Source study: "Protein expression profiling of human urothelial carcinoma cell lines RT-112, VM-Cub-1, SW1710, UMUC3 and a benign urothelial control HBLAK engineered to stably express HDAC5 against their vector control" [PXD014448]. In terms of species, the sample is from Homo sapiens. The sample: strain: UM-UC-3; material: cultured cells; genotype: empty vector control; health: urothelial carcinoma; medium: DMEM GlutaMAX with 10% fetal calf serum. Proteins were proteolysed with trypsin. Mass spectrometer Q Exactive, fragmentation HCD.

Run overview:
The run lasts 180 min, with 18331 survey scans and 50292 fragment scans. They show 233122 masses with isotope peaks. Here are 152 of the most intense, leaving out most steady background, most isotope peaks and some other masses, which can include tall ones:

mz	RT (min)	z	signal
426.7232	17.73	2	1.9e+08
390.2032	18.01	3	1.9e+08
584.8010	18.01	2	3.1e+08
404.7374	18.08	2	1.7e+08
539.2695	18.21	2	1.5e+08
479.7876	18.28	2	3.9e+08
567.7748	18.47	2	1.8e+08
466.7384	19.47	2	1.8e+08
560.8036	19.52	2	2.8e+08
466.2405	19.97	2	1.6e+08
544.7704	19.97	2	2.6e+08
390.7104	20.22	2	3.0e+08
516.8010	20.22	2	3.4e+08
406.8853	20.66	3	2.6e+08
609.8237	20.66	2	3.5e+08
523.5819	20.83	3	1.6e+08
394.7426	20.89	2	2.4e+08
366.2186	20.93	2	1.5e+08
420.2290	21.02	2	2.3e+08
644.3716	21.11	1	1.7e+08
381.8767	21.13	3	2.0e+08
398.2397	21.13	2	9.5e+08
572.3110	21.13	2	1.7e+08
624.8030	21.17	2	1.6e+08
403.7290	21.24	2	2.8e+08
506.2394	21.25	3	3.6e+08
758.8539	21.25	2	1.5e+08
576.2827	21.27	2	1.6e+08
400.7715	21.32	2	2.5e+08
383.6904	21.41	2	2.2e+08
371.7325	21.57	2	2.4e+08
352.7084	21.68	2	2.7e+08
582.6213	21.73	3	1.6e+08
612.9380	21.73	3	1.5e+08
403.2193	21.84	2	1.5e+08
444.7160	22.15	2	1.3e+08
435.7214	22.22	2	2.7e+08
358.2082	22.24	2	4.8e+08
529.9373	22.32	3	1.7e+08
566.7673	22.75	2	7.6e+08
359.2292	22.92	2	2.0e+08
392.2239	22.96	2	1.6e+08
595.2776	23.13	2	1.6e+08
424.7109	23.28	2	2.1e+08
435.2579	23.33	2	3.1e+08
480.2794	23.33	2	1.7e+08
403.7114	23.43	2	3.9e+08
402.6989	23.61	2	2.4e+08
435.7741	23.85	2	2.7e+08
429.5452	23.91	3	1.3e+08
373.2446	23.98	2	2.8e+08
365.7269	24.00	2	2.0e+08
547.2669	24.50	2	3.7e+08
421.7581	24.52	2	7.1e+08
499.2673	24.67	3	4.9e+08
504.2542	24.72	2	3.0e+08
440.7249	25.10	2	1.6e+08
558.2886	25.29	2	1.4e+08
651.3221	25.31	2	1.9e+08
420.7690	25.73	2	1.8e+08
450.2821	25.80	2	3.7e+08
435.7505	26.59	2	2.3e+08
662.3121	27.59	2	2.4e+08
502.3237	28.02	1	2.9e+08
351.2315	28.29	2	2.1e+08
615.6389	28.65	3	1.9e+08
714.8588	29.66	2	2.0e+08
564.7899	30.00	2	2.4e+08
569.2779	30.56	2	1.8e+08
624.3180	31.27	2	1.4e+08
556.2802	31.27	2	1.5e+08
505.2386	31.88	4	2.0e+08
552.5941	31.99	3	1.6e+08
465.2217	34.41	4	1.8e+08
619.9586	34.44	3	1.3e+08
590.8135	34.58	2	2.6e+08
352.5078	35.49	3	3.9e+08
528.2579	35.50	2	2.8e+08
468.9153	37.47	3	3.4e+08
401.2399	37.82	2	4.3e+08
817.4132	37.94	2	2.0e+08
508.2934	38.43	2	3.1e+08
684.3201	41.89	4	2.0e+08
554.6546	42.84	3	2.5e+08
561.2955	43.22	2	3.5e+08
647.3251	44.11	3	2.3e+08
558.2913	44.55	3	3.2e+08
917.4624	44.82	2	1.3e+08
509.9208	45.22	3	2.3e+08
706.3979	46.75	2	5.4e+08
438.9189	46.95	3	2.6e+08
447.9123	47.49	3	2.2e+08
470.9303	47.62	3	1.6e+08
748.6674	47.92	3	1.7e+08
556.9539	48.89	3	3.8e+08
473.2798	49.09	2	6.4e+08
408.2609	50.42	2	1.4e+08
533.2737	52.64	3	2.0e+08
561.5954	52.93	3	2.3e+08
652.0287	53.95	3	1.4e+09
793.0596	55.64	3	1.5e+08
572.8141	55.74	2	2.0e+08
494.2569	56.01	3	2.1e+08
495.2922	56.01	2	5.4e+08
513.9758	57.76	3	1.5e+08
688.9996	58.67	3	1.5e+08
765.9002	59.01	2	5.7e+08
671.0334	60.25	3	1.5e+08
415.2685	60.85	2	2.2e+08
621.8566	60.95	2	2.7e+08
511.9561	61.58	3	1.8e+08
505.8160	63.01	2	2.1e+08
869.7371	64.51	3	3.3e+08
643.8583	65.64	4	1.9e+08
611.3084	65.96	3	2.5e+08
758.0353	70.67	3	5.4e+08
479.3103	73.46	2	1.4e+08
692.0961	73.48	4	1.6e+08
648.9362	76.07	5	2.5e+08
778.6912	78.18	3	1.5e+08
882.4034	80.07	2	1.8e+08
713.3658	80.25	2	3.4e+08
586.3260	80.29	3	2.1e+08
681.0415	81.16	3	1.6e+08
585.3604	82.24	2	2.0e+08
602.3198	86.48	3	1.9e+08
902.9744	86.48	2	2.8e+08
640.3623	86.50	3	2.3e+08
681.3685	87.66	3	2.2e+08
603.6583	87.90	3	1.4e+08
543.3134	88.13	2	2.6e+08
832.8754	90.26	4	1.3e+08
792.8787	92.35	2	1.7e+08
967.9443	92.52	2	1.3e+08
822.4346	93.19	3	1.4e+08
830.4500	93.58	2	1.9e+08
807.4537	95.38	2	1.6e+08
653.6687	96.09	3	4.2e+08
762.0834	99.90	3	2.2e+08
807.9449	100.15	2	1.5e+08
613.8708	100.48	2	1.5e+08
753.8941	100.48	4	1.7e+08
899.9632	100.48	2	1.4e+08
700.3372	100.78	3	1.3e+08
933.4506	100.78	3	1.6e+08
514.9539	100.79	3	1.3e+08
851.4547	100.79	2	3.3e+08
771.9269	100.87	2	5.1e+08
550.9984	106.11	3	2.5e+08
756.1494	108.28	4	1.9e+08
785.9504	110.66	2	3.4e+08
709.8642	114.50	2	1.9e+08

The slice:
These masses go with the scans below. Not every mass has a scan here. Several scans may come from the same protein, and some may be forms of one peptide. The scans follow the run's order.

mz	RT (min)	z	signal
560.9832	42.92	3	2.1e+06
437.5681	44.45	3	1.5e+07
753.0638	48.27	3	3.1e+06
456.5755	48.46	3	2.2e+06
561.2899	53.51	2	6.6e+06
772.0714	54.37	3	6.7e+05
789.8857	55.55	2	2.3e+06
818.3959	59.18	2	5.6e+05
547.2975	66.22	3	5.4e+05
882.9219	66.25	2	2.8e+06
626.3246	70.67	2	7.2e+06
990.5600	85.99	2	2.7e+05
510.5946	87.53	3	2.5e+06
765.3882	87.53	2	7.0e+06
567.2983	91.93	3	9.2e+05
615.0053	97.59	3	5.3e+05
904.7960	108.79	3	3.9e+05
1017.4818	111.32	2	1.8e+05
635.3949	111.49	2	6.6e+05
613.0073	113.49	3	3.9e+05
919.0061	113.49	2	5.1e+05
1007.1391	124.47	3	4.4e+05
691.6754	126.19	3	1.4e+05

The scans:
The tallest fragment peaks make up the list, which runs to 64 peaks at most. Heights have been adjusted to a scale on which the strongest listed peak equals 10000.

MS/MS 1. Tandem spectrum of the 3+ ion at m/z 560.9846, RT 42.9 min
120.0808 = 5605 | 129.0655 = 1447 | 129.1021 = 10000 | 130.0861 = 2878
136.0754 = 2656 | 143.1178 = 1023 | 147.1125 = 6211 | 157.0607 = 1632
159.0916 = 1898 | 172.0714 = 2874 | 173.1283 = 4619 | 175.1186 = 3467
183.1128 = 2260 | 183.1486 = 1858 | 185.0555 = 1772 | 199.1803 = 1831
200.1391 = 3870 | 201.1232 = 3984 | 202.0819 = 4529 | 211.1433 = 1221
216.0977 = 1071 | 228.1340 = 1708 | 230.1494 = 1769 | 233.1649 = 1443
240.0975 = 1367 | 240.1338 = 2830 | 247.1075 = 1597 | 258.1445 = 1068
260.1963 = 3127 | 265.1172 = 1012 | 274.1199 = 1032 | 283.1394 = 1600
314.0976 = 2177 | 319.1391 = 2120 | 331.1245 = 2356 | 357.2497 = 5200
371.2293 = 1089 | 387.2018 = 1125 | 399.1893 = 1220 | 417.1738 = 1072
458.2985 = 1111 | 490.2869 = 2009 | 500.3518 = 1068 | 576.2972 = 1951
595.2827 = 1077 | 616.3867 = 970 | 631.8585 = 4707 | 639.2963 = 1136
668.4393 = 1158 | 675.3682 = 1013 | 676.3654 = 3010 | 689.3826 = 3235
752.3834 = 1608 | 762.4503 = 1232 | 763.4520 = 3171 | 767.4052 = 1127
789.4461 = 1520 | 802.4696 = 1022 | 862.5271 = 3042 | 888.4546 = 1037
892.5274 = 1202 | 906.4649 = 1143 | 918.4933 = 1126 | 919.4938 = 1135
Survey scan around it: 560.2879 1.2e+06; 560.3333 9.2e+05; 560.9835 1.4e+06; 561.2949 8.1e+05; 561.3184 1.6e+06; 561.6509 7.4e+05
Assigned peaks: 147.11 = y1 +K; 260.20 = y2 +L; 357.25 = y3 +P; 458.30 = y4 +T; 668.44 = y6 +PI; 258.14 = b2 +[Carbamidomethyl]-IS; 371.23 = b3 +L; 129.10 = y1-H2O; 130.09 = y1-NH3; 240.13 = b2-H2O; 143.12 = a1; 230.15 = a2
Rank 1: [Carbamidomethyl]-ISLPGQMAGTPITPLK
Reliability: 35%

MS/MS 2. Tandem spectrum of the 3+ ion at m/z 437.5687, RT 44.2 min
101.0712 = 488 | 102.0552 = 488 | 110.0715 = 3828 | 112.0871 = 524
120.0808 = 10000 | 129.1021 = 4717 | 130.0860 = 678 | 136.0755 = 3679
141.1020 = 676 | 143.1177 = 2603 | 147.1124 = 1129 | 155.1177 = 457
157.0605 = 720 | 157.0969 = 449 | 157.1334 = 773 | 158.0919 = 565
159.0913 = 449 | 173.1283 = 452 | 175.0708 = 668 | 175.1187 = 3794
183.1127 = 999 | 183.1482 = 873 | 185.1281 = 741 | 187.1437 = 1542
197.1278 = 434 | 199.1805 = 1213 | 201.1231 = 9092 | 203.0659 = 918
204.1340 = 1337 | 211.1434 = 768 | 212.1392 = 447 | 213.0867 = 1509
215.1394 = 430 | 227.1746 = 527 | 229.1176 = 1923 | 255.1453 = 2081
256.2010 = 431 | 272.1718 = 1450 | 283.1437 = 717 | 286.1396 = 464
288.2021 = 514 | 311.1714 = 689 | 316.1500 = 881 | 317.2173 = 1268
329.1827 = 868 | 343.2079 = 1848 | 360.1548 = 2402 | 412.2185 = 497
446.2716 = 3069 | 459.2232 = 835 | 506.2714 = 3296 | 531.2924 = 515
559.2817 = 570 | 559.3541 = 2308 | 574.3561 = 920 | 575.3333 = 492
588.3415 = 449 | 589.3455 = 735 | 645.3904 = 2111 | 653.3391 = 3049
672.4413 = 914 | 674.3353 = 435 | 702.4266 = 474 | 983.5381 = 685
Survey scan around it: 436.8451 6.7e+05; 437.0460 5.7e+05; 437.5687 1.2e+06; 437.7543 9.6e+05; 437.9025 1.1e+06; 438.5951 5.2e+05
Assigned peaks: 175.12 = y1 +R; 272.17 = y2 +P; 343.21 = y3 +A; 506.27 = y4 +Y; 653.34 = y5 +F; 412.22 = b4; 559.28 = b5 +F; 158.09 = y1-NH3; 255.15 = y2-NH3; 183.11 = b2-NH3; 531.29 = a5; 360.15 = int. PDF; 459.22 = int. PDFV; 112.09 = imm. R-NH3; 120.08 = imm. F; 136.08 = imm. Y
Rank 1: KAPDFVFYAPR
Reliability: 99%

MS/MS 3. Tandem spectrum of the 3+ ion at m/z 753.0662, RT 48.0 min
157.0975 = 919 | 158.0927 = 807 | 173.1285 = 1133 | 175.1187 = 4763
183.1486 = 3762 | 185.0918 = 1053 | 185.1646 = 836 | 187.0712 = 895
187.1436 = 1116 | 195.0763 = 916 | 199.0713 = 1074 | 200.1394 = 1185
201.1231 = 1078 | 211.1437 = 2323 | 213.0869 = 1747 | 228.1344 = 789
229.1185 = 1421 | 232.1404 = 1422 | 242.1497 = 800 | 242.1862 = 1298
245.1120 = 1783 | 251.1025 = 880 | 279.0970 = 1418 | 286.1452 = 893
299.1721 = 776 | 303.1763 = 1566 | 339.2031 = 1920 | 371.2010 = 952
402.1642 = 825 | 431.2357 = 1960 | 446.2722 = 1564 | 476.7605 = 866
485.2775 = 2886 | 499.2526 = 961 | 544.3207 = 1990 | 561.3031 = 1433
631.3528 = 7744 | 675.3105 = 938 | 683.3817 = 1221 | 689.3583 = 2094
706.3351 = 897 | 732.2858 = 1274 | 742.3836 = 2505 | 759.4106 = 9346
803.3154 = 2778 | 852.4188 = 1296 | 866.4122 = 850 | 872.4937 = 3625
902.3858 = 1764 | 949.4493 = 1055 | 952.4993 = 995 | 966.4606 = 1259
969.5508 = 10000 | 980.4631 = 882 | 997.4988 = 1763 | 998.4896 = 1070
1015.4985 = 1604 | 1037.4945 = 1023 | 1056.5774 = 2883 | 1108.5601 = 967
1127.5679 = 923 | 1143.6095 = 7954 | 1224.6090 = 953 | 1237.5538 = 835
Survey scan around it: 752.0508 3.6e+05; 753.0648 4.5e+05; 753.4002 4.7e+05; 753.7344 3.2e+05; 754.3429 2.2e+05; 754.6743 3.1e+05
Assigned peaks: 175.12 = y1 +R; 303.18 = y2 +Q; 431.24 = y3 +Q; 544.32 = y4 +L; 631.35 = y5 +S; 759.41 = y6 +Q; 872.49 = y7 +L; 969.55 = y8 +P; 485.28 = y8²⁺; 1056.58 = y9 +S; 1143.61 = y10 +S; 242.19 = b2 +LK; 1015.50 = b9; 158.09 = y1-NH3; 742.38 = y6-NH3; 371.20 = y6-H2O²⁺; 476.76 = y8-NH3²⁺; 997.50 = b9-H2O; 499.25 = b9-H2O²⁺; 157.10 = int. SP-CO; 173.13 = int. SL-CO; 183.15 = int. PL-CO; 185.09 = int. SP; 201.12 = int. SL; 211.14 = int. PL; 229.12 = int. ID; 242.15 = int. LQ; 339.20 = int. PLQ
Rank 1: LKETIDNNSVSSPLQSLQQR
Reliability: 99%

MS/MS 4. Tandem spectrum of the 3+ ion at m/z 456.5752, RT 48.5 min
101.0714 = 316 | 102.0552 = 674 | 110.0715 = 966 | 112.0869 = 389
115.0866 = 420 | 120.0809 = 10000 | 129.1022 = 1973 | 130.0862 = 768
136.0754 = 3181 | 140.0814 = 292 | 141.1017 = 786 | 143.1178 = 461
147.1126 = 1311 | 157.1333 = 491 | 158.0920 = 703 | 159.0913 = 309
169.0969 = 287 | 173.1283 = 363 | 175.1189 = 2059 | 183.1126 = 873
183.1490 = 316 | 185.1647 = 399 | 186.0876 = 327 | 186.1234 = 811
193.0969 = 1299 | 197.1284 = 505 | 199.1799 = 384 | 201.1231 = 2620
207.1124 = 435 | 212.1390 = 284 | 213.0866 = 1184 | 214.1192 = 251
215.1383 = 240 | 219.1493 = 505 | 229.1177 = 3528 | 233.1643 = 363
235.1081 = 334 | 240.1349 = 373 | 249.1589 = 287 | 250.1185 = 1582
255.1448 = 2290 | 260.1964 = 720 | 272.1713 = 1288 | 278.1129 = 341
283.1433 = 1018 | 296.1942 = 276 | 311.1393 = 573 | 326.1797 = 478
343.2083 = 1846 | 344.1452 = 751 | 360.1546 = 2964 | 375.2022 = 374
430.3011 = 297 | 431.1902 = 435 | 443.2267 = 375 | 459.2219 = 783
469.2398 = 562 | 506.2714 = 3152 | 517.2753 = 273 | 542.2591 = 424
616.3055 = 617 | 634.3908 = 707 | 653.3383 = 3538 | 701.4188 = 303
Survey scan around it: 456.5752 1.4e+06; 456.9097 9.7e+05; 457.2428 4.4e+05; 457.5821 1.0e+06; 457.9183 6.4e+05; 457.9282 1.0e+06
Relative to scan 2, the neutral mass is about 57.02 Da heavier. The peaks in common include that scan's y1, y2, y3, y4 and y5. Shifted by that mass: scan 2's b4 to 469.24, b5 to 616.31.
Assigned peaks: 175.12 = y1 +R; 272.17 = y2 +P; 343.21 = y3 +A; 506.27 = y4 +Y; 653.34 = y5 +F; 186.12 = b1 +[Carbamidomethyl]-K; 469.24 = b4 +APD; 616.31 = b5 +F; 158.09 = y1-NH3; 255.14 = y2-NH3; 326.18 = y3-NH3; 240.13 = b2-NH3; 120.08 = b2-H2O²⁺; 169.10 = b3-NH3²⁺; 207.11 = int. YA-CO; 213.09 = int. PD; 235.11 = int. YA; 283.14 = int. FY-CO; 311.14 = int. FY; 360.15 = int. PDF; 431.19 = int. APDF; 459.22 = int. PDFV; 112.09 = imm. R-NH3; 136.08 = imm. Y
Rank 1: [Carbamidomethyl]-KAPDFVFYAPR
Reliability: 80%
Close rivals: K[Carbamidomethyl]APDFVFYAPR (5%)
The peaks do not settle the modification site.

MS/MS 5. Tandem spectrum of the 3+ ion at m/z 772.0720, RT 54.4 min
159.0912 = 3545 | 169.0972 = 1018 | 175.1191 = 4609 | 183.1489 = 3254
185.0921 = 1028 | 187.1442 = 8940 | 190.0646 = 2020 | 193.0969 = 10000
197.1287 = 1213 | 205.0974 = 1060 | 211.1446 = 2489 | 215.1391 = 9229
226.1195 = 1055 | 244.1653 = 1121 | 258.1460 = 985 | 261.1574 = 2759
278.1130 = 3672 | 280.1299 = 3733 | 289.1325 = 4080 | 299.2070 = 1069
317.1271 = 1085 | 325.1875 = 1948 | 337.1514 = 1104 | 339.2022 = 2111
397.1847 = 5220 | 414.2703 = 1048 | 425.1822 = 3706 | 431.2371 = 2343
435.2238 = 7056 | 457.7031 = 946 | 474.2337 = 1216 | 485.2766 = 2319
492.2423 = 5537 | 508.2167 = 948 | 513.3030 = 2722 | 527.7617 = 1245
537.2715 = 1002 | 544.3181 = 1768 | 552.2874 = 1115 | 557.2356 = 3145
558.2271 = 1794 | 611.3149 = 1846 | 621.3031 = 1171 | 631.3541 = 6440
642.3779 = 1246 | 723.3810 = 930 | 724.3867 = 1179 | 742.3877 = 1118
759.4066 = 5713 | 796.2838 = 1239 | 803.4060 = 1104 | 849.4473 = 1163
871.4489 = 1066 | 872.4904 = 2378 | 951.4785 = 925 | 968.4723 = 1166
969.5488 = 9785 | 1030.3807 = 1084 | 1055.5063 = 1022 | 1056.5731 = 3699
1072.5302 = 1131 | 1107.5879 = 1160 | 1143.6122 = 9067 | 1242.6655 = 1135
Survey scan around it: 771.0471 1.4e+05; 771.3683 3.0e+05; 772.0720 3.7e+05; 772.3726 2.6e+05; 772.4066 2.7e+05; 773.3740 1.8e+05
Compared with scan 3, the neutral mass is about 57.02 Da heavier. The peaks in common include that scan's y4, y5, y6, y7, y8, y8²⁺, y9 and y10. Moved by the same mass: scan 3's b2 to 299.21, b9 to 1072.53.
Assigned peaks: 175.12 = y1 +R; 431.24 = y3 +QQ; 544.32 = y4 +L; 631.35 = y5 +S; 759.41 = y6 +Q; 872.49 = y7 +L; 969.55 = y8 +P; 485.28 = y8²⁺; 1056.57 = y9 +S; 1143.61 = y10 +S; 1242.67 = y11 +V; 299.21 = b2 +[Carbamidomethyl]-LK; 642.38 = b5 +ETI; 871.45 = b7 +DN; 1072.53 = b9 +NS; 742.39 = y6-NH3; 968.47 = b8-NH3; 1055.51 = b9-NH3; 527.76 = b9-H2O²⁺; 621.30 = b11-NH3²⁺; 339.20 = int. PLQ
Rank 1: [Carbamidomethyl]-LKETIDNNSVSSPLQSLQQR
Reliability: 60%
Close rivals: LK[Carbamidomethyl]ETIDNNSVSSPLQSLQQR (10%)
The peaks do not settle the modification site.

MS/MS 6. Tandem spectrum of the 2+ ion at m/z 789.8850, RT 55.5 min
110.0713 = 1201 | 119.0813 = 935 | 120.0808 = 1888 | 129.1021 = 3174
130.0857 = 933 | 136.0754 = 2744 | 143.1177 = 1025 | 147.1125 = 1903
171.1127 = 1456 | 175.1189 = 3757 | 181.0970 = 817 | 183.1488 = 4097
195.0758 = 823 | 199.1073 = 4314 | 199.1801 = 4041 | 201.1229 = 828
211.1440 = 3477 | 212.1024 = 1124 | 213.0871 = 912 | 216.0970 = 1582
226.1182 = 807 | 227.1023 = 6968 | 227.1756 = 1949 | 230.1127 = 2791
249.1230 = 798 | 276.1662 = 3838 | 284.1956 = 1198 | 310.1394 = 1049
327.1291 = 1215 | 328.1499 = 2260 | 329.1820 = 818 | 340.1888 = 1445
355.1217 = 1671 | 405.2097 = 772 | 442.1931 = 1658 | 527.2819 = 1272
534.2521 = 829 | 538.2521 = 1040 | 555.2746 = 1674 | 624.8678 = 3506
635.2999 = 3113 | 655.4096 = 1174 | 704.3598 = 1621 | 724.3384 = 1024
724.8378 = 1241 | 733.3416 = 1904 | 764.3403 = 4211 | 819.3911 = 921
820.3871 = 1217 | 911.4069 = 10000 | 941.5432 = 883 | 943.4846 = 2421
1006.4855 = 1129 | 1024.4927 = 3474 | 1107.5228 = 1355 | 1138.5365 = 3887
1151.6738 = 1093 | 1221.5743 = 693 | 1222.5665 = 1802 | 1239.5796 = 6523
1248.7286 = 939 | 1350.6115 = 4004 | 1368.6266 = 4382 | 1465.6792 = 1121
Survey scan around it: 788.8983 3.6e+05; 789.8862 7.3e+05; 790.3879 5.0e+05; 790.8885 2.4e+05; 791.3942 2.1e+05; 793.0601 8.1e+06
Assigned peaks: 175.12 = y1 +R; 276.17 = y2 +T; 405.21 = y3 +E; 534.25 = y4 +E; 635.30 = y5 +T; 764.34 = y6 +E; 911.41 = y7 +F; 1024.49 = y8 +L; 1138.54 = y9 +N; 1239.58 = y10 +T; 1368.63 = y11 +E; 1465.68 = y12 +P; 733.34 = y12²⁺; 211.14 = b2 +LP; 340.19 = b3 +E; 555.27 = b5 +TN; 1006.49 = y8-H2O; 1221.57 = y10-H2O; 1222.57 = y10-NH3; 1350.61 = y11-H2O; 724.34 = y12-H2O²⁺; 538.25 = b5-NH3; 183.15 = a2; 527.28 = a5; 199.11 = int. PE-CO; 216.10 = int. TN; 227.10 = int. PE; 310.14 = int. PET-H2O; 328.15 = int. PET; 329.18 = int. TNL; 442.19 = int. PETN; 120.08 = imm. F; 724.84 = y12-H2O²⁺+i
Rank 1: LPETNLFETEETR
Reliability: 99%
Probably mixed in: TQTPPLGQTPQLGLK (2+), giving 147.11 = y1; 230.11 = b2; 655.41 = y6; 941.54 = y9; 1151.67 = y11; 1248.73 = y12

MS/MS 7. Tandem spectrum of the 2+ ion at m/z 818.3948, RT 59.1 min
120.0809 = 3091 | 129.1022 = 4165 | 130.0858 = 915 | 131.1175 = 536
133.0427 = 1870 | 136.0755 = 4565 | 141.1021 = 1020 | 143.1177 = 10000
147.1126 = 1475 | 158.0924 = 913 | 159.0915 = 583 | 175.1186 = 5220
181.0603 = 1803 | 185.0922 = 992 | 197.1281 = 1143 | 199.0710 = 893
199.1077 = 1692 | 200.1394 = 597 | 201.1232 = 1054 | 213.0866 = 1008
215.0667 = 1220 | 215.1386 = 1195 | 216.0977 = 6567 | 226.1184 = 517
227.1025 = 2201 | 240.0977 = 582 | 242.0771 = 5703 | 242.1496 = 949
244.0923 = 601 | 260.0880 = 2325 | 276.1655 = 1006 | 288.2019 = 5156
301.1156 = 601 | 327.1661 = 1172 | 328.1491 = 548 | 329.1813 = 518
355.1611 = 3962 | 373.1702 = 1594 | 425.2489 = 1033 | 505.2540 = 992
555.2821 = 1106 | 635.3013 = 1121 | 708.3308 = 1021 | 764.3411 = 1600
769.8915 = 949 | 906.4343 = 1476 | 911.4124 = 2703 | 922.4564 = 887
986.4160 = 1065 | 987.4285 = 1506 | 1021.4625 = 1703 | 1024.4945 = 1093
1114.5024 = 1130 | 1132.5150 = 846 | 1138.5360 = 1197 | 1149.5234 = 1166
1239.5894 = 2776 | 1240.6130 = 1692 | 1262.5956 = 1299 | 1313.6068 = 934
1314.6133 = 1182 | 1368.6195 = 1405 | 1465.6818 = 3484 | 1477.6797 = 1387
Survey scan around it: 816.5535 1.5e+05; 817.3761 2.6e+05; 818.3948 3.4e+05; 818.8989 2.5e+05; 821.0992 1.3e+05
Compared with scan 6, the neutral mass is about 57.02 Da heavier. The peaks in common include that scan's y5, y6, y7, y8, y9, y10, y11 and y12.
Assigned peaks: 175.12 = y1 +R; 276.17 = y2 +T; 635.30 = y5 +TEE; 764.34 = y6 +E; 911.41 = y7 +F; 1024.49 = y8 +L; 1138.54 = y9 +N; 1239.59 = y10 +T; 1368.62 = y11 +E; 1465.68 = y12 +P; 158.09 = y1-NH3; 143.12 = a1; 328.15 = int. PET; 329.18 = int. TNL; 120.08 = imm. F
Rank 1: [Carbamidomethyl]-LPETNLFETEETR
Reliability: 90%

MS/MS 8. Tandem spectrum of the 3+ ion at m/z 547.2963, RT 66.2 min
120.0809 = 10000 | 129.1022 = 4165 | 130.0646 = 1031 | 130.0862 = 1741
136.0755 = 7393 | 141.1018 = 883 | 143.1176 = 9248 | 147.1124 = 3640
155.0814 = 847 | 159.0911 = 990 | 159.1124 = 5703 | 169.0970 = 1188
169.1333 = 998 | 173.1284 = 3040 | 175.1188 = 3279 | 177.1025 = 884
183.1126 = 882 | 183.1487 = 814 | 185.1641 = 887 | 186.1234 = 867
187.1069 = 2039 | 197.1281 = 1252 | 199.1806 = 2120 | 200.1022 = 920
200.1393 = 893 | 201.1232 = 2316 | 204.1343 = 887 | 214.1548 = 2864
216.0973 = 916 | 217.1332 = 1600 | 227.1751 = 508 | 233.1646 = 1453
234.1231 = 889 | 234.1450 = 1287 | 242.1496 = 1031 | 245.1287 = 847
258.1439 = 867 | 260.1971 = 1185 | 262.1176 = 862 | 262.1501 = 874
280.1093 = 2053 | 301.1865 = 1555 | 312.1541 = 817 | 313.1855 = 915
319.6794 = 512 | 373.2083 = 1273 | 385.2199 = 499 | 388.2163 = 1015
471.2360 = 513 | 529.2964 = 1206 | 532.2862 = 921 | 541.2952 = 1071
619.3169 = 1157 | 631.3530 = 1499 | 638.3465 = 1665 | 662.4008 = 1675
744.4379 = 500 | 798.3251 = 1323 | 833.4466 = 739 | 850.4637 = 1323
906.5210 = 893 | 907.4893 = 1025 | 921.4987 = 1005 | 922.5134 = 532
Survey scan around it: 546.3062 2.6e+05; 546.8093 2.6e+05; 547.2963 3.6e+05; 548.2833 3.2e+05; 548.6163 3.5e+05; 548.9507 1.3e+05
Assigned peaks: 147.11 = y1 +K; 373.21 = y3 +PE; 187.11 = y3²⁺; 541.30 = y5 +PA; 638.35 = y6 +P; 319.68 = y6²⁺; 471.24 = b3 +[Carbamidomethyl]-YLH; 129.10 = y1-H2O; 130.09 = y1-NH3; 258.14 = y2-H2O; 262.15 = y5-H2O²⁺; 136.08 = imm. Y
Rank 1: [Carbamidomethyl]-YLHVGYIVPPAPEK
Reliability: 35%

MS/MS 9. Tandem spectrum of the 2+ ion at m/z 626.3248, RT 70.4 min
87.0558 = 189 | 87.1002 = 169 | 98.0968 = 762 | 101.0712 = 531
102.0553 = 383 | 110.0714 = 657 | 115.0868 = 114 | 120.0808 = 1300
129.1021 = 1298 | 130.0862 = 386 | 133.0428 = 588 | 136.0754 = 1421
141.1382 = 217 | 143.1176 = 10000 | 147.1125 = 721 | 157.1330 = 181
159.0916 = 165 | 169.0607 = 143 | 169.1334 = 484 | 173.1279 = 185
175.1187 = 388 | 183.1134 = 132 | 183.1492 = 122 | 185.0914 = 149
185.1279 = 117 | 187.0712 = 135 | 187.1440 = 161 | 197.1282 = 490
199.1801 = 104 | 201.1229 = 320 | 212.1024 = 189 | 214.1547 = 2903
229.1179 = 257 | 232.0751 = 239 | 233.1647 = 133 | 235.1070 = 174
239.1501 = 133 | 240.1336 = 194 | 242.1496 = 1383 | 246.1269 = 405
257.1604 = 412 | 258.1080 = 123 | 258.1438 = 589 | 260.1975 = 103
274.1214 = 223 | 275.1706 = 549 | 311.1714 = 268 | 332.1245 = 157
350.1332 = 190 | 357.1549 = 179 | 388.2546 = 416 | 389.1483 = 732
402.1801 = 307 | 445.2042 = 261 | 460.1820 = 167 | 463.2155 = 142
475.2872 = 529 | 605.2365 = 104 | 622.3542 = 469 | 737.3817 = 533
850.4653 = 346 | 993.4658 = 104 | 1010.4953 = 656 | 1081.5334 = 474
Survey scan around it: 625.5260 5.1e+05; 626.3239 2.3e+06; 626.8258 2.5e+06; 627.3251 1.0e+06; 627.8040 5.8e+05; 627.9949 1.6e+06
Assigned peaks: 147.11 = y1 +K; 275.17 = y2 +Q; 388.25 = y3 +L; 475.29 = y4 +S; 622.35 = y5 +F; 737.38 = y6 +D; 850.47 = y7 +L; 1010.50 = y8 +C[Carbamidomethyl]; 1081.53 = y9 +A; 242.15 = b2 +[Carbamidomethyl]-IA; 402.18 = b3 +C[Carbamidomethyl]; 129.10 = y1-H2O; 130.09 = y1-NH3; 257.16 = y2-H2O; 258.14 = y2-NH3; 993.47 = y8-NH3; 143.12 = a1; 214.15 = a2; 173.13 = int. SL-CO; 183.11 = int. SL-H2O; 201.12 = int. SL; 229.12 = int. LD; 232.08 = int. AC[Carbamidomethyl]; 235.11 = int. FS; 246.13 = int. C[Carbamidomethyl]L-CO; 274.12 = int. C[Carbamidomethyl]L; 332.12 = int. DFS-H2O; 350.13 = int. DFS; 389.15 = int. C[Carbamidomethyl]LD; 460.18 = int. AC[Carbamidomethyl]LD; 463.22 = int. LDFS; 101.07 = imm. Q; 120.08 = imm. F; 133.04 = imm. C(cam)
Rank 1: [Carbamidomethyl]-IAC[Carbamidomethyl]LDFSLQK
Reliability: 85%

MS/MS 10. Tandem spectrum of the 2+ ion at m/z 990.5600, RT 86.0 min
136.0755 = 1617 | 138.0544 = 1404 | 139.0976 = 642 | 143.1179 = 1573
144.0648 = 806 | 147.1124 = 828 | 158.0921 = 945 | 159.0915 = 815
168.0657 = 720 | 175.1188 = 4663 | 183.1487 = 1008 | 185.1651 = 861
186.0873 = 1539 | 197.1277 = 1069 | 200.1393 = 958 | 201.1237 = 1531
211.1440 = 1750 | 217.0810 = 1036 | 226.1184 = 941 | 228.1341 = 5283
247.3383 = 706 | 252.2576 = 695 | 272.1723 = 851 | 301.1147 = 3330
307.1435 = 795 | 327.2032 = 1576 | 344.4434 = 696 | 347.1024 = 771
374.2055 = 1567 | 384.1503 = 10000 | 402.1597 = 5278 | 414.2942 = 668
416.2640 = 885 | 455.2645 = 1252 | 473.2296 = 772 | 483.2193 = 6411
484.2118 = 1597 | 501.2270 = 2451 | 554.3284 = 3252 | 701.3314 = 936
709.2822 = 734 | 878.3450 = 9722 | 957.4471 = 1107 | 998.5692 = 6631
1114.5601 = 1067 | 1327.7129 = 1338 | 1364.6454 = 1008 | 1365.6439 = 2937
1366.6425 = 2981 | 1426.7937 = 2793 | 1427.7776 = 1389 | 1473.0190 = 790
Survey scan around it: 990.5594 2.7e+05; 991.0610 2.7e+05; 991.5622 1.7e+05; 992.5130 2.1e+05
Assigned peaks: 175.12 = y1 +R; 416.26 = y3 +QI; 998.57 = y8; 1327.71 = y11 +ITD; 1426.79 = y12 +V; 228.13 = b2 +[Carbamidomethyl]-LG; 327.20 = b3 +V; 455.26 = b4 +Q; 554.33 = b5 +V; 158.09 = y1-NH3; 143.12 = a1; 200.14 = a2
Rank 1: [Carbamidomethyl]-LGVQVVITDPEKLDQIR
Reliability: 70%

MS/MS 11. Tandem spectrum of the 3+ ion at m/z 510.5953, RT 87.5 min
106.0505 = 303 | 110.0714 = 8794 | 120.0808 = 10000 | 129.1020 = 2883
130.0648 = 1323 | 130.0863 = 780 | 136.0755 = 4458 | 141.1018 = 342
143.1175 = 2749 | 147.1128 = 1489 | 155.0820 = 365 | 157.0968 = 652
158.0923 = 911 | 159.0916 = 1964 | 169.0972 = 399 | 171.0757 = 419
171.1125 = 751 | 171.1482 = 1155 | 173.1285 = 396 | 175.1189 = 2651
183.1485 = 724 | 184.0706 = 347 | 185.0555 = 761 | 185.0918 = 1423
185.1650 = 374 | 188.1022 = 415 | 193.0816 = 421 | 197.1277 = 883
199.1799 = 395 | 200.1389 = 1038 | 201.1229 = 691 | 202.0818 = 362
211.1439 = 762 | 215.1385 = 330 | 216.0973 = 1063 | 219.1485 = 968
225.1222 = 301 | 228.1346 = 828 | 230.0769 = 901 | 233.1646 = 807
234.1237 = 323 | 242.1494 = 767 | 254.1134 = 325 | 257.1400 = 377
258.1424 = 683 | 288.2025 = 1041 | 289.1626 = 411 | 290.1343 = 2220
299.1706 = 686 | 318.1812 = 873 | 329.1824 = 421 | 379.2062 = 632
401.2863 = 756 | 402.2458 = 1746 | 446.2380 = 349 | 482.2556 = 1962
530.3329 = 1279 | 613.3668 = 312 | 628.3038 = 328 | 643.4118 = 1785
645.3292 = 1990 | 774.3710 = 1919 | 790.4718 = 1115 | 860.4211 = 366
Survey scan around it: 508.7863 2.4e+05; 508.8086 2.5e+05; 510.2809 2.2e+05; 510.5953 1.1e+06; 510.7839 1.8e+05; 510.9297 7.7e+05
Assigned peaks: 175.12 = y1 +R; 289.16 = y2 +N; 402.25 = y3 +L; 645.33 = y5 +NE; 774.37 = y6 +E; 216.10 = b2 +NT; 329.18 = b3 +I; 158.09 = y1-NH3; 257.14 = y4-H2O²⁺; 628.30 = y5-NH3; 188.10 = a2; 159.09 = imm. W
Rank 1: NTIQWLENELNR
Reliability: 99%

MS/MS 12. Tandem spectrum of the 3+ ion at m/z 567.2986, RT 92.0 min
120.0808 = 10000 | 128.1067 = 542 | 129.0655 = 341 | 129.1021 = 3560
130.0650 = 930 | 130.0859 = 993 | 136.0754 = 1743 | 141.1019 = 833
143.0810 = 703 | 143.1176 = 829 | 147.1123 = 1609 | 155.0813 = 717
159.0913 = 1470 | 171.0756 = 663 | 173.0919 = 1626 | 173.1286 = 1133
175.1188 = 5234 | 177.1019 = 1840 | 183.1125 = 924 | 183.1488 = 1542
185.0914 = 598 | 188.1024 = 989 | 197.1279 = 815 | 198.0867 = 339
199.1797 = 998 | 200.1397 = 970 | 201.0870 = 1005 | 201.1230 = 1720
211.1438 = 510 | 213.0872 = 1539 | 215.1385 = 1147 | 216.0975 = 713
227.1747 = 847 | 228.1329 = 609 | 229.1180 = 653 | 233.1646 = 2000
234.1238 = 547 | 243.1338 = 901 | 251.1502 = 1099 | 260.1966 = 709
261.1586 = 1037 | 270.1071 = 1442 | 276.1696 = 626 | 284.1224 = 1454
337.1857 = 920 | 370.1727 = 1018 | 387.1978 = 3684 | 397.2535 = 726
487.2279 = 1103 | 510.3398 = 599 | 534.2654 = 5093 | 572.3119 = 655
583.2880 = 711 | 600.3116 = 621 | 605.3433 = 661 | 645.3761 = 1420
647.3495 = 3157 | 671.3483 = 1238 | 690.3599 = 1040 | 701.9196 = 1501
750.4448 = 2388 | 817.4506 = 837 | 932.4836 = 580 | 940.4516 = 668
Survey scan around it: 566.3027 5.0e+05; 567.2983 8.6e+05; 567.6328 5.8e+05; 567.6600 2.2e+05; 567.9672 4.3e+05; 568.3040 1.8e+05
Assigned peaks: 175.12 = y1 +R; 387.20 = y3 +PD; 534.27 = y4 +F; 647.35 = y5 +I; 817.45 = y7 +GL; 932.48 = y8 +D; 487.23 = b3 +[Carbamidomethyl]-DKW; 600.31 = b4 +L; 671.35 = b5 +A; 940.45 = b8 +PDG; 370.17 = y3-NH3; 284.12 = b2-NH3; 583.29 = b4-NH3; 185.09 = int. PD-CO; 199.18 = int. LI-CO; 213.09 = int. PD; 227.17 = int. LI; 233.16 = int. IF-CO; 261.16 = int. IF; 270.11 = int. PDG; 120.08 = imm. F; 159.09 = imm. W
Rank 1: [Carbamidomethyl]-DKWLAPDGLIFPDR
Reliability: 65%
Close rivals: DK[Carbamidomethyl]WLAPDGLIFPDR (10%)
The peaks do not settle the modification site.

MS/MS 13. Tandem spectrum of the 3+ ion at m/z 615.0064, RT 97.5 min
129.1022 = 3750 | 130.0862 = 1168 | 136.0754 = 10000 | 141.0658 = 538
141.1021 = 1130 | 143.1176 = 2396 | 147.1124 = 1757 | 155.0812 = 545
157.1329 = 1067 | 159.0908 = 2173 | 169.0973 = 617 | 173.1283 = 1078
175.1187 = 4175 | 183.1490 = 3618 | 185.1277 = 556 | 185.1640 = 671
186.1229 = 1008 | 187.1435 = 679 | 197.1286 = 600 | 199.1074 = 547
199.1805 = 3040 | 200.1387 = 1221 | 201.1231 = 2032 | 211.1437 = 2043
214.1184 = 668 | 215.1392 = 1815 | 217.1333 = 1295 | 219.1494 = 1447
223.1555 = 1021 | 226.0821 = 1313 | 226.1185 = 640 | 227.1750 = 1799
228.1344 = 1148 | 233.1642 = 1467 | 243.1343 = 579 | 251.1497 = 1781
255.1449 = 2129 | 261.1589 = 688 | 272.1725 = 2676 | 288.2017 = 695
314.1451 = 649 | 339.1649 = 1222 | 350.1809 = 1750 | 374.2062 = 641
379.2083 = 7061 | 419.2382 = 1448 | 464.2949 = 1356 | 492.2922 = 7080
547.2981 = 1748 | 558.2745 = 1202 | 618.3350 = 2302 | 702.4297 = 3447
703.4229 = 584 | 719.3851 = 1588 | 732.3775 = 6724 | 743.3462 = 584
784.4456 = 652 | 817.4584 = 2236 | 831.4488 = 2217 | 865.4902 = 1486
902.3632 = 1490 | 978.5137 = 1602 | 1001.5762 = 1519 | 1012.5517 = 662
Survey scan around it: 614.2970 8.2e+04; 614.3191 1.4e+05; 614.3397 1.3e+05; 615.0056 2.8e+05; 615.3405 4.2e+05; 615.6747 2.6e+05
Assigned peaks: 175.12 = y1 +R; 272.17 = y2 +P; 419.24 = y3 +F; 547.30 = y4 +Q; 618.34 = y5 +A; 732.38 = y6 +N; 831.45 = y7 +V; 978.51 = y8 +F; 379.21 = b3 +[Carbamidomethyl]-IAH; 492.29 = b4 +I; 702.43 = b6 +PL; 865.49 = b7 +Y; 1012.55 = b8 +F; 255.14 = y2-NH3; 143.12 = a1; 464.29 = a4; 183.15 = int. IP-CO; 186.12 = int. VN-CO; 211.14 = int. IP; 214.12 = int. VN; 223.16 = int. HI-CO; 251.15 = int. HI; 314.15 = int. NAQ; 374.21 = int. PLY; 136.08 = imm. Y
Rank 1: [Carbamidomethyl]-IAHIPLYFVNAQFPR
Reliability: 40%
Close rivals: IAH[Carbamidomethyl]IPLYFVNAQFPR (35%)
The peaks do not settle the modification site.

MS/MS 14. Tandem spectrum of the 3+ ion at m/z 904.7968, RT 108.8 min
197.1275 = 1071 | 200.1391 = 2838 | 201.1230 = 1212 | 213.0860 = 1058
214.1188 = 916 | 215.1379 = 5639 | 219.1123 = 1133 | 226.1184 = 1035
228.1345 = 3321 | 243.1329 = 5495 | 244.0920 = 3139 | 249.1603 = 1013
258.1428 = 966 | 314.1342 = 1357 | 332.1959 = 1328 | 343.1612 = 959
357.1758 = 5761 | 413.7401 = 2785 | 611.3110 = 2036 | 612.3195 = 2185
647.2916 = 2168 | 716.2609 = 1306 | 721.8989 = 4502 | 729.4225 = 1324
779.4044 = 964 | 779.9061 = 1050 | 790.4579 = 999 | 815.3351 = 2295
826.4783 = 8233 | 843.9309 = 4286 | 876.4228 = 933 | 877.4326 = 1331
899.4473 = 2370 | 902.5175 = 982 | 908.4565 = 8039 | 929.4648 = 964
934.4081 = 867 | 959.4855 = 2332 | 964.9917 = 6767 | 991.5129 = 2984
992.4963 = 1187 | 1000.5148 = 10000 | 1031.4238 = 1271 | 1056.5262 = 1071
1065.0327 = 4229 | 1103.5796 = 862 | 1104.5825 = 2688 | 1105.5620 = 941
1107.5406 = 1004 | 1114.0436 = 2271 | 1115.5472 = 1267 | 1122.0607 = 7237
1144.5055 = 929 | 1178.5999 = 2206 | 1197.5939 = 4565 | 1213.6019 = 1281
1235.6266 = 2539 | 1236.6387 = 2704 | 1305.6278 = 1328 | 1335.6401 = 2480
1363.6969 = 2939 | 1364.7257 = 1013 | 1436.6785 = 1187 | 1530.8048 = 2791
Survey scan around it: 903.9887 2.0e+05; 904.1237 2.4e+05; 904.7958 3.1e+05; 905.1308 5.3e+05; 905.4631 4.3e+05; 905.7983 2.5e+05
Assigned peaks: 647.29 = y5; 721.90 = y12²⁺; 779.40 = y13²⁺ +D; 843.93 = y14²⁺ +E; 908.46 = y15²⁺ +E; 964.99 = y16²⁺ +I; 1000.51 = y17²⁺ +A; 1065.03 = y18²⁺ +E; 1122.06 = y19²⁺ +N; 1178.60 = y20²⁺ +L; 1235.63 = y21²⁺ +N; 243.13 = b2 +LE; 357.18 = b3 +N; 899.45 = y7-NH3; 1213.60 = y10-NH3; 991.51 = y17-H2O²⁺; 1056.53 = y18-NH3²⁺; 215.14 = a2; 200.14 = int. NL-CO; 228.13 = int. NL; 244.09 = int. EN; 779.91 = y13²⁺+i
Rank 1: LENLNEAIEEDIVQSVLRPTNC[Carbamidomethyl]R
Reliability: 99%

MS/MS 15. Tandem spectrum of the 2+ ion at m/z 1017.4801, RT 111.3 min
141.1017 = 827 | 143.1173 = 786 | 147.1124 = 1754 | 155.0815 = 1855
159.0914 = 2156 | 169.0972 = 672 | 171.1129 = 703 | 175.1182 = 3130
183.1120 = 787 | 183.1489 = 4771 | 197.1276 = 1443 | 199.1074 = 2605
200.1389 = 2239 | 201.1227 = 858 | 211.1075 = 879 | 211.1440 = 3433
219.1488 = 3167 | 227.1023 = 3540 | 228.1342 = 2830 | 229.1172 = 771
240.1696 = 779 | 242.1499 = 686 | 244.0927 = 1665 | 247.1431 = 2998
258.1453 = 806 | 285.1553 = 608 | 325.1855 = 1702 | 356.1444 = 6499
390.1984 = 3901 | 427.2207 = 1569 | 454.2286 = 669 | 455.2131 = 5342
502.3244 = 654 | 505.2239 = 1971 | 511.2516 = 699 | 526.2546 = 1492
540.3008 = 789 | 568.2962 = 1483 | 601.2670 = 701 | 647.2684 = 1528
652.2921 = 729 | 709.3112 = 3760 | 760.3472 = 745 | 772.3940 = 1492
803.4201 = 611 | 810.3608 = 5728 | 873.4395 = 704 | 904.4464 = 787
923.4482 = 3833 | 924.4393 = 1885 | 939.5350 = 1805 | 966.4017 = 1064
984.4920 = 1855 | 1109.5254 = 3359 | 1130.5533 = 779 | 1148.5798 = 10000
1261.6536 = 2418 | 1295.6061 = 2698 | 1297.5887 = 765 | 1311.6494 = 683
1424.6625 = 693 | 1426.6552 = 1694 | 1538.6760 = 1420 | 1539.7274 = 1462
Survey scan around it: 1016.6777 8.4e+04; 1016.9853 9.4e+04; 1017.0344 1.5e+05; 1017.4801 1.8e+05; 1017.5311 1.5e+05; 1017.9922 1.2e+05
Assigned peaks: 147.11 = y1 +K; 390.20 = y4 +GGE; 505.22 = y5 +D; 652.29 = y6 +F; 709.31 = y7 +G; 810.36 = y8 +T; 923.45 = y9 +I; 1109.53 = y10 +W; 1295.61 = y11 +W; 1424.66 = y12 +E; 1538.68 = y13 +N; 228.13 = b2 +NL; 285.16 = b3 +G; 258.15 = y2-H2O; 211.11 = b2-NH3; 200.14 = a2; 244.09 = int. GGE; 325.19 = int. PIN; 454.23 = int. PINE; 159.09 = imm. W
Rank 1: NLGPINEWWITGFDGGEK at M+1
Reliability: 50%
Close rivals: NLGPIN[Deamidated]EWWITGFDGGEK (20%); N[Deamidated]LGPINEWWITGFDGGEK (5%)

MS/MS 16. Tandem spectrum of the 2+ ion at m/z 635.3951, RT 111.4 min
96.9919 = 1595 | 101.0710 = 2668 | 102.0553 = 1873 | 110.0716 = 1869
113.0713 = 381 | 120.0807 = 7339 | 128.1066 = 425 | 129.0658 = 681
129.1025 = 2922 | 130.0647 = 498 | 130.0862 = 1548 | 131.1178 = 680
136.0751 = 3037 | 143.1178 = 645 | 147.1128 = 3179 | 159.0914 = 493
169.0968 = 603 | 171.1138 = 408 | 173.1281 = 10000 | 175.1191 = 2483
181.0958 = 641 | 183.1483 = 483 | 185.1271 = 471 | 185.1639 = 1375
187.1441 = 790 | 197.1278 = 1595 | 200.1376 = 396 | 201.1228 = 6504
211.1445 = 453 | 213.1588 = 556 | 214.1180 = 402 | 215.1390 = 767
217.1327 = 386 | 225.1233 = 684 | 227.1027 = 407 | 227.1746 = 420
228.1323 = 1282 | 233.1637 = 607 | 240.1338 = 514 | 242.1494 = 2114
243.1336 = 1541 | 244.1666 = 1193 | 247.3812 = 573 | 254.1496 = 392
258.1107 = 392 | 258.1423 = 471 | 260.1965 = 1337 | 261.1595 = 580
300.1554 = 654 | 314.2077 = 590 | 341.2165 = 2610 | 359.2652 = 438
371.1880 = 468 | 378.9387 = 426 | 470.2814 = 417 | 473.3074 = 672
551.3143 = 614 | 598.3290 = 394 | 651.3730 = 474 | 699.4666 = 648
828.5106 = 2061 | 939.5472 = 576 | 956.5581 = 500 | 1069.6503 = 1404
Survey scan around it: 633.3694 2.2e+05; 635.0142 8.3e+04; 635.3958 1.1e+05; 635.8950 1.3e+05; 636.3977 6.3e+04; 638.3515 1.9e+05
Assigned peaks: 147.11 = y1 +K; 260.20 = y2 +L; 359.27 = y3 +V; 473.31 = y4 +N; 828.51 = y7 +ELI; 1069.65 = y9 +LQ; 201.12 = b2 +TV; 314.21 = b3 +L; 129.10 = y1-H2O; 130.09 = y1-NH3; 939.55 = y8-NH3; 470.28 = y8-NH3²⁺; 173.13 = a2; 341.22 = int. VLQ; 101.07 = imm. Q; 102.06 = imm. E
Rank 1: TVLQELINVLK
Reliability: 99%

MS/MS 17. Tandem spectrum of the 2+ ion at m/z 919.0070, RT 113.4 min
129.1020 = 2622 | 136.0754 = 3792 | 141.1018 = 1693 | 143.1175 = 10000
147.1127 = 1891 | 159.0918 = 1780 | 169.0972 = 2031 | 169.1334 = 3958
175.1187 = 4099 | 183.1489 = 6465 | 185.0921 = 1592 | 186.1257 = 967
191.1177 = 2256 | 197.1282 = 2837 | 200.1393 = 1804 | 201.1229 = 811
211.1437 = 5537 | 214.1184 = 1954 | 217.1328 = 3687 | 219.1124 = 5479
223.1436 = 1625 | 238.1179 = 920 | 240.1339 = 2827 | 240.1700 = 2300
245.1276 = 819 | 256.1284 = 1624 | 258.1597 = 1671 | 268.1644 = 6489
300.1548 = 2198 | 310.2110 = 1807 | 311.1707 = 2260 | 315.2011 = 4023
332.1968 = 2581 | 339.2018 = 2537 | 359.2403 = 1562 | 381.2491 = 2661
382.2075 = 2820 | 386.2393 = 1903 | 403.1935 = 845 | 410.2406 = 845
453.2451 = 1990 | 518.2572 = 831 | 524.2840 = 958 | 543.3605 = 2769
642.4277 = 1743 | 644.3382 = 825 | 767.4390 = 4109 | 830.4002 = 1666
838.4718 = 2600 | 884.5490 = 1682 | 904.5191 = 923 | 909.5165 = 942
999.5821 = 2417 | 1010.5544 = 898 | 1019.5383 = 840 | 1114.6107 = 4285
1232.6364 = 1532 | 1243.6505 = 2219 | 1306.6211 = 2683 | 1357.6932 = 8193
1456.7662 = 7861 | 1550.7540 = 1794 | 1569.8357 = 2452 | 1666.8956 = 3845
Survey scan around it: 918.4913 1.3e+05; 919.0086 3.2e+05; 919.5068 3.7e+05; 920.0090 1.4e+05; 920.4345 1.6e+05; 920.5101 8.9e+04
Assigned peaks: 175.12 = y1 +R; 359.24 = y3 +IA; 543.36 = y5 +AI; 642.43 = y6 +V; 884.55 = y8 +EL; 999.58 = y9 +D; 1114.61 = y10 +D; 1243.65 = y11 +E; 1357.69 = y12 +N; 1456.77 = y13 +V; 1569.84 = y14 +I; 1666.90 = y15 +P; 268.16 = b2 +[Carbamidomethyl]-LP; 381.25 = b3 +I; 143.12 = a1; 240.17 = a2; 310.21 = int. PIV
Rank 1: [Carbamidomethyl]-LPIVNEDDELVAIIAR
Reliability: 85%

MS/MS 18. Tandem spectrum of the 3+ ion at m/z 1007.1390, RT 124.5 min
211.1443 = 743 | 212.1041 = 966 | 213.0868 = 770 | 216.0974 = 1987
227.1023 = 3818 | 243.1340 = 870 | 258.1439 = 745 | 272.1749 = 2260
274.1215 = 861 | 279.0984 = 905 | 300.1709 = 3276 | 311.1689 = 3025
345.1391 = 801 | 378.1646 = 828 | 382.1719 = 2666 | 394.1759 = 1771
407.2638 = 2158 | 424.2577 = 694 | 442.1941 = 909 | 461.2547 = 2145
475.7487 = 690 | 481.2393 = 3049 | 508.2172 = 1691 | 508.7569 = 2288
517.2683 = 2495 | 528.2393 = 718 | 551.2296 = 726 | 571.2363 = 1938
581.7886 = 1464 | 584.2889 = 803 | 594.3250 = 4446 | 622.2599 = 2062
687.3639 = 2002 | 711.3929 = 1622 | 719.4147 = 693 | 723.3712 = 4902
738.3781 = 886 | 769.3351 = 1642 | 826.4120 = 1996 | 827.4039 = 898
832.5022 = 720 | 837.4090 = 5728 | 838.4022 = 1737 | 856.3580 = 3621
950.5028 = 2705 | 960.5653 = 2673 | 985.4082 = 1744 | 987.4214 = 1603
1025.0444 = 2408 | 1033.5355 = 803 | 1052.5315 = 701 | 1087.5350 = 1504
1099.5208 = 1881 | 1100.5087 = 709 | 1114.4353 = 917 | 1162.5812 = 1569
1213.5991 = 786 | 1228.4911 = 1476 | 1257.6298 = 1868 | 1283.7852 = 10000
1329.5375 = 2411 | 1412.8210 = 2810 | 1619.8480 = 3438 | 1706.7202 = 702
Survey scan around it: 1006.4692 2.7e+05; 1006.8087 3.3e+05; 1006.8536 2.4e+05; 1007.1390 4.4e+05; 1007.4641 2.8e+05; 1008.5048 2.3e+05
Assigned peaks: 394.18 = y3 +C[Carbamidomethyl]SK; 508.22 = y4 +N; 622.26 = y5 +N; 769.34 = y6 +F; 856.36 = y7 +S; 985.41 = y8 +E; 1114.44 = y9 +E; 1228.49 = y10 +N; 1329.54 = y11 +T; 1706.72 = y14 +YDV; 300.17 = b2 +LW; 826.41 = b7; 1099.52 = b9 +LC[Carbamidomethyl]; 272.17 = a2; 311.17 = int. PNV; 345.14 = int. TNE; 378.16 = int. VYD; 424.26 = int. PNVL; 584.29 = int. PNVLC[Carbamidomethyl]
Rank 1: LWESPNVLC[Carbamidomethyl]LVYDVTNEESFNNC[Carbamidomethyl]SK at M+2
Reliability: 65%
Close rivals: LWESPN[Deamidated]VLC[Carbamidomethyl]LVYDVTNEESFNNC[Carbamidomethyl]SK at M+1 (25%)
The 1 Da shift has two readings: isotope or deamidation.

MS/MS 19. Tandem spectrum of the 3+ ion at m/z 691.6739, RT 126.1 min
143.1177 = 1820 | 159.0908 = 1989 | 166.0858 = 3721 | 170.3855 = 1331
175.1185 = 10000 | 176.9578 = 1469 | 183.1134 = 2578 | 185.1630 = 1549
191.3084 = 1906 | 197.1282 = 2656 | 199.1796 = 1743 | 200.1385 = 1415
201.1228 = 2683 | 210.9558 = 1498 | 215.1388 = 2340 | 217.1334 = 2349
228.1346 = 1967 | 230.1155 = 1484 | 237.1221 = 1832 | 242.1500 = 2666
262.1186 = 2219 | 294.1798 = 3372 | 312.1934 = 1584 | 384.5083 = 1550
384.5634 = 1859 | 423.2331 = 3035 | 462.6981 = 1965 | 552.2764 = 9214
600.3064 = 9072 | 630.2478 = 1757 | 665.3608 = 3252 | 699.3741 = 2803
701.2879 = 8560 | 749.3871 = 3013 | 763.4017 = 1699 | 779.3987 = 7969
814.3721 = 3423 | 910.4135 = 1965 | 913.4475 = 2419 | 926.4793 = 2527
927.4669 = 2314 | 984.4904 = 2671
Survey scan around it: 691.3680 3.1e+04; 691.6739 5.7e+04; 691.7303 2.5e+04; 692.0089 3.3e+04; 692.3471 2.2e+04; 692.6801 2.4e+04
Assigned peaks: 175.12 = y1 +R; 423.23 = y3 +FT; 552.28 = y4 +E; 665.36 = y5 +I; 779.40 = y6 +N; 926.48 = y7 +F; 630.25 = b5; 701.29 = b6 +A; 814.37 = b7 +L; 913.45 = b8 +V; 984.49 = b9 +A; 200.14 = int. NI-CO; 228.13 = int. NI; 262.12 = int. FN
Rank 1: N[Deamidated]DYVHALVAYFNIEFTR
Reliability: 98%

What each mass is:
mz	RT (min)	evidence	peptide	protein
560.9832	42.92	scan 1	[Carbamidomethyl]-ISLPGQMAGTPITPLK (only a guess)	GORASP2, if the peptide is right
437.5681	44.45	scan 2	KAPDFVFYAPR	MSN (or a close relative)
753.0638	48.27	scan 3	LKETIDNNSVSSPLQSLQQR	EIF3E
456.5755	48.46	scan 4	[Carbamidomethyl]-KAPDFVFYAPR (site uncertain)	MSN (or a close relative)
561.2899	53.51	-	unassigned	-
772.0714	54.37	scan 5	[Carbamidomethyl]-LKETIDNNSVSSPLQSLQQR (uncertain)	EIF3E, if the peptide is right
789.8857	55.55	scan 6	LPETNLFETEETR	KARS1
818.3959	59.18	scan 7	[Carbamidomethyl]-LPETNLFETEETR	KARS1
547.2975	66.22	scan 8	[Carbamidomethyl]-YLHVGYIVPPAPEK (only a guess)	SNX2, if the peptide is right
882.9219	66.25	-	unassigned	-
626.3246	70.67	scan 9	[Carbamidomethyl]-IAC[Carbamidomethyl]LDFSLQK	TCP1
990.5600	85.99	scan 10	[Carbamidomethyl]-LGVQVVITDPEKLDQIR (uncertain)	TCP1, if the peptide is right
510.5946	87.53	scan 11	NTIQWLENELNR	KIF5B
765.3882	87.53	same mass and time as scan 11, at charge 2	NTIQWLENELNR	KIF5B
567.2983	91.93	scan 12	[Carbamidomethyl]-DKWLAPDGLIFPDR (uncertain)	PRMT1, if the peptide is right
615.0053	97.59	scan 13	[Carbamidomethyl]-IAHIPLYFVNAQFPR (only a guess)	AAAS, if the peptide is right
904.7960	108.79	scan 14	LENLNEAIEEDIVQSVLRPTNC[Carbamidomethyl]R	WAPL
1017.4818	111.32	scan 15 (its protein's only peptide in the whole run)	NLGPINEWWITGFDGGEK at M+1 (uncertain)	DNMT1, if the peptide is right (rests on one peptide)
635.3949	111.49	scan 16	TVLQELINVLK	KIF11
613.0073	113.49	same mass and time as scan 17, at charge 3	[Carbamidomethyl]-LPIVNEDDELVAIIAR	IMPDH2
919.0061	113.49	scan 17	[Carbamidomethyl]-LPIVNEDDELVAIIAR	IMPDH2
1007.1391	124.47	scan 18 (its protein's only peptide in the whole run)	LWESPNVLC[Carbamidomethyl]LVYDVTNEESFNNC[Carbamidomethyl]SK at M+2 (uncertain)	IFT27 (rests on one peptide)
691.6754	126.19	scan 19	N[Deamidated]DYVHALVAYFNIEFTR	PRMT1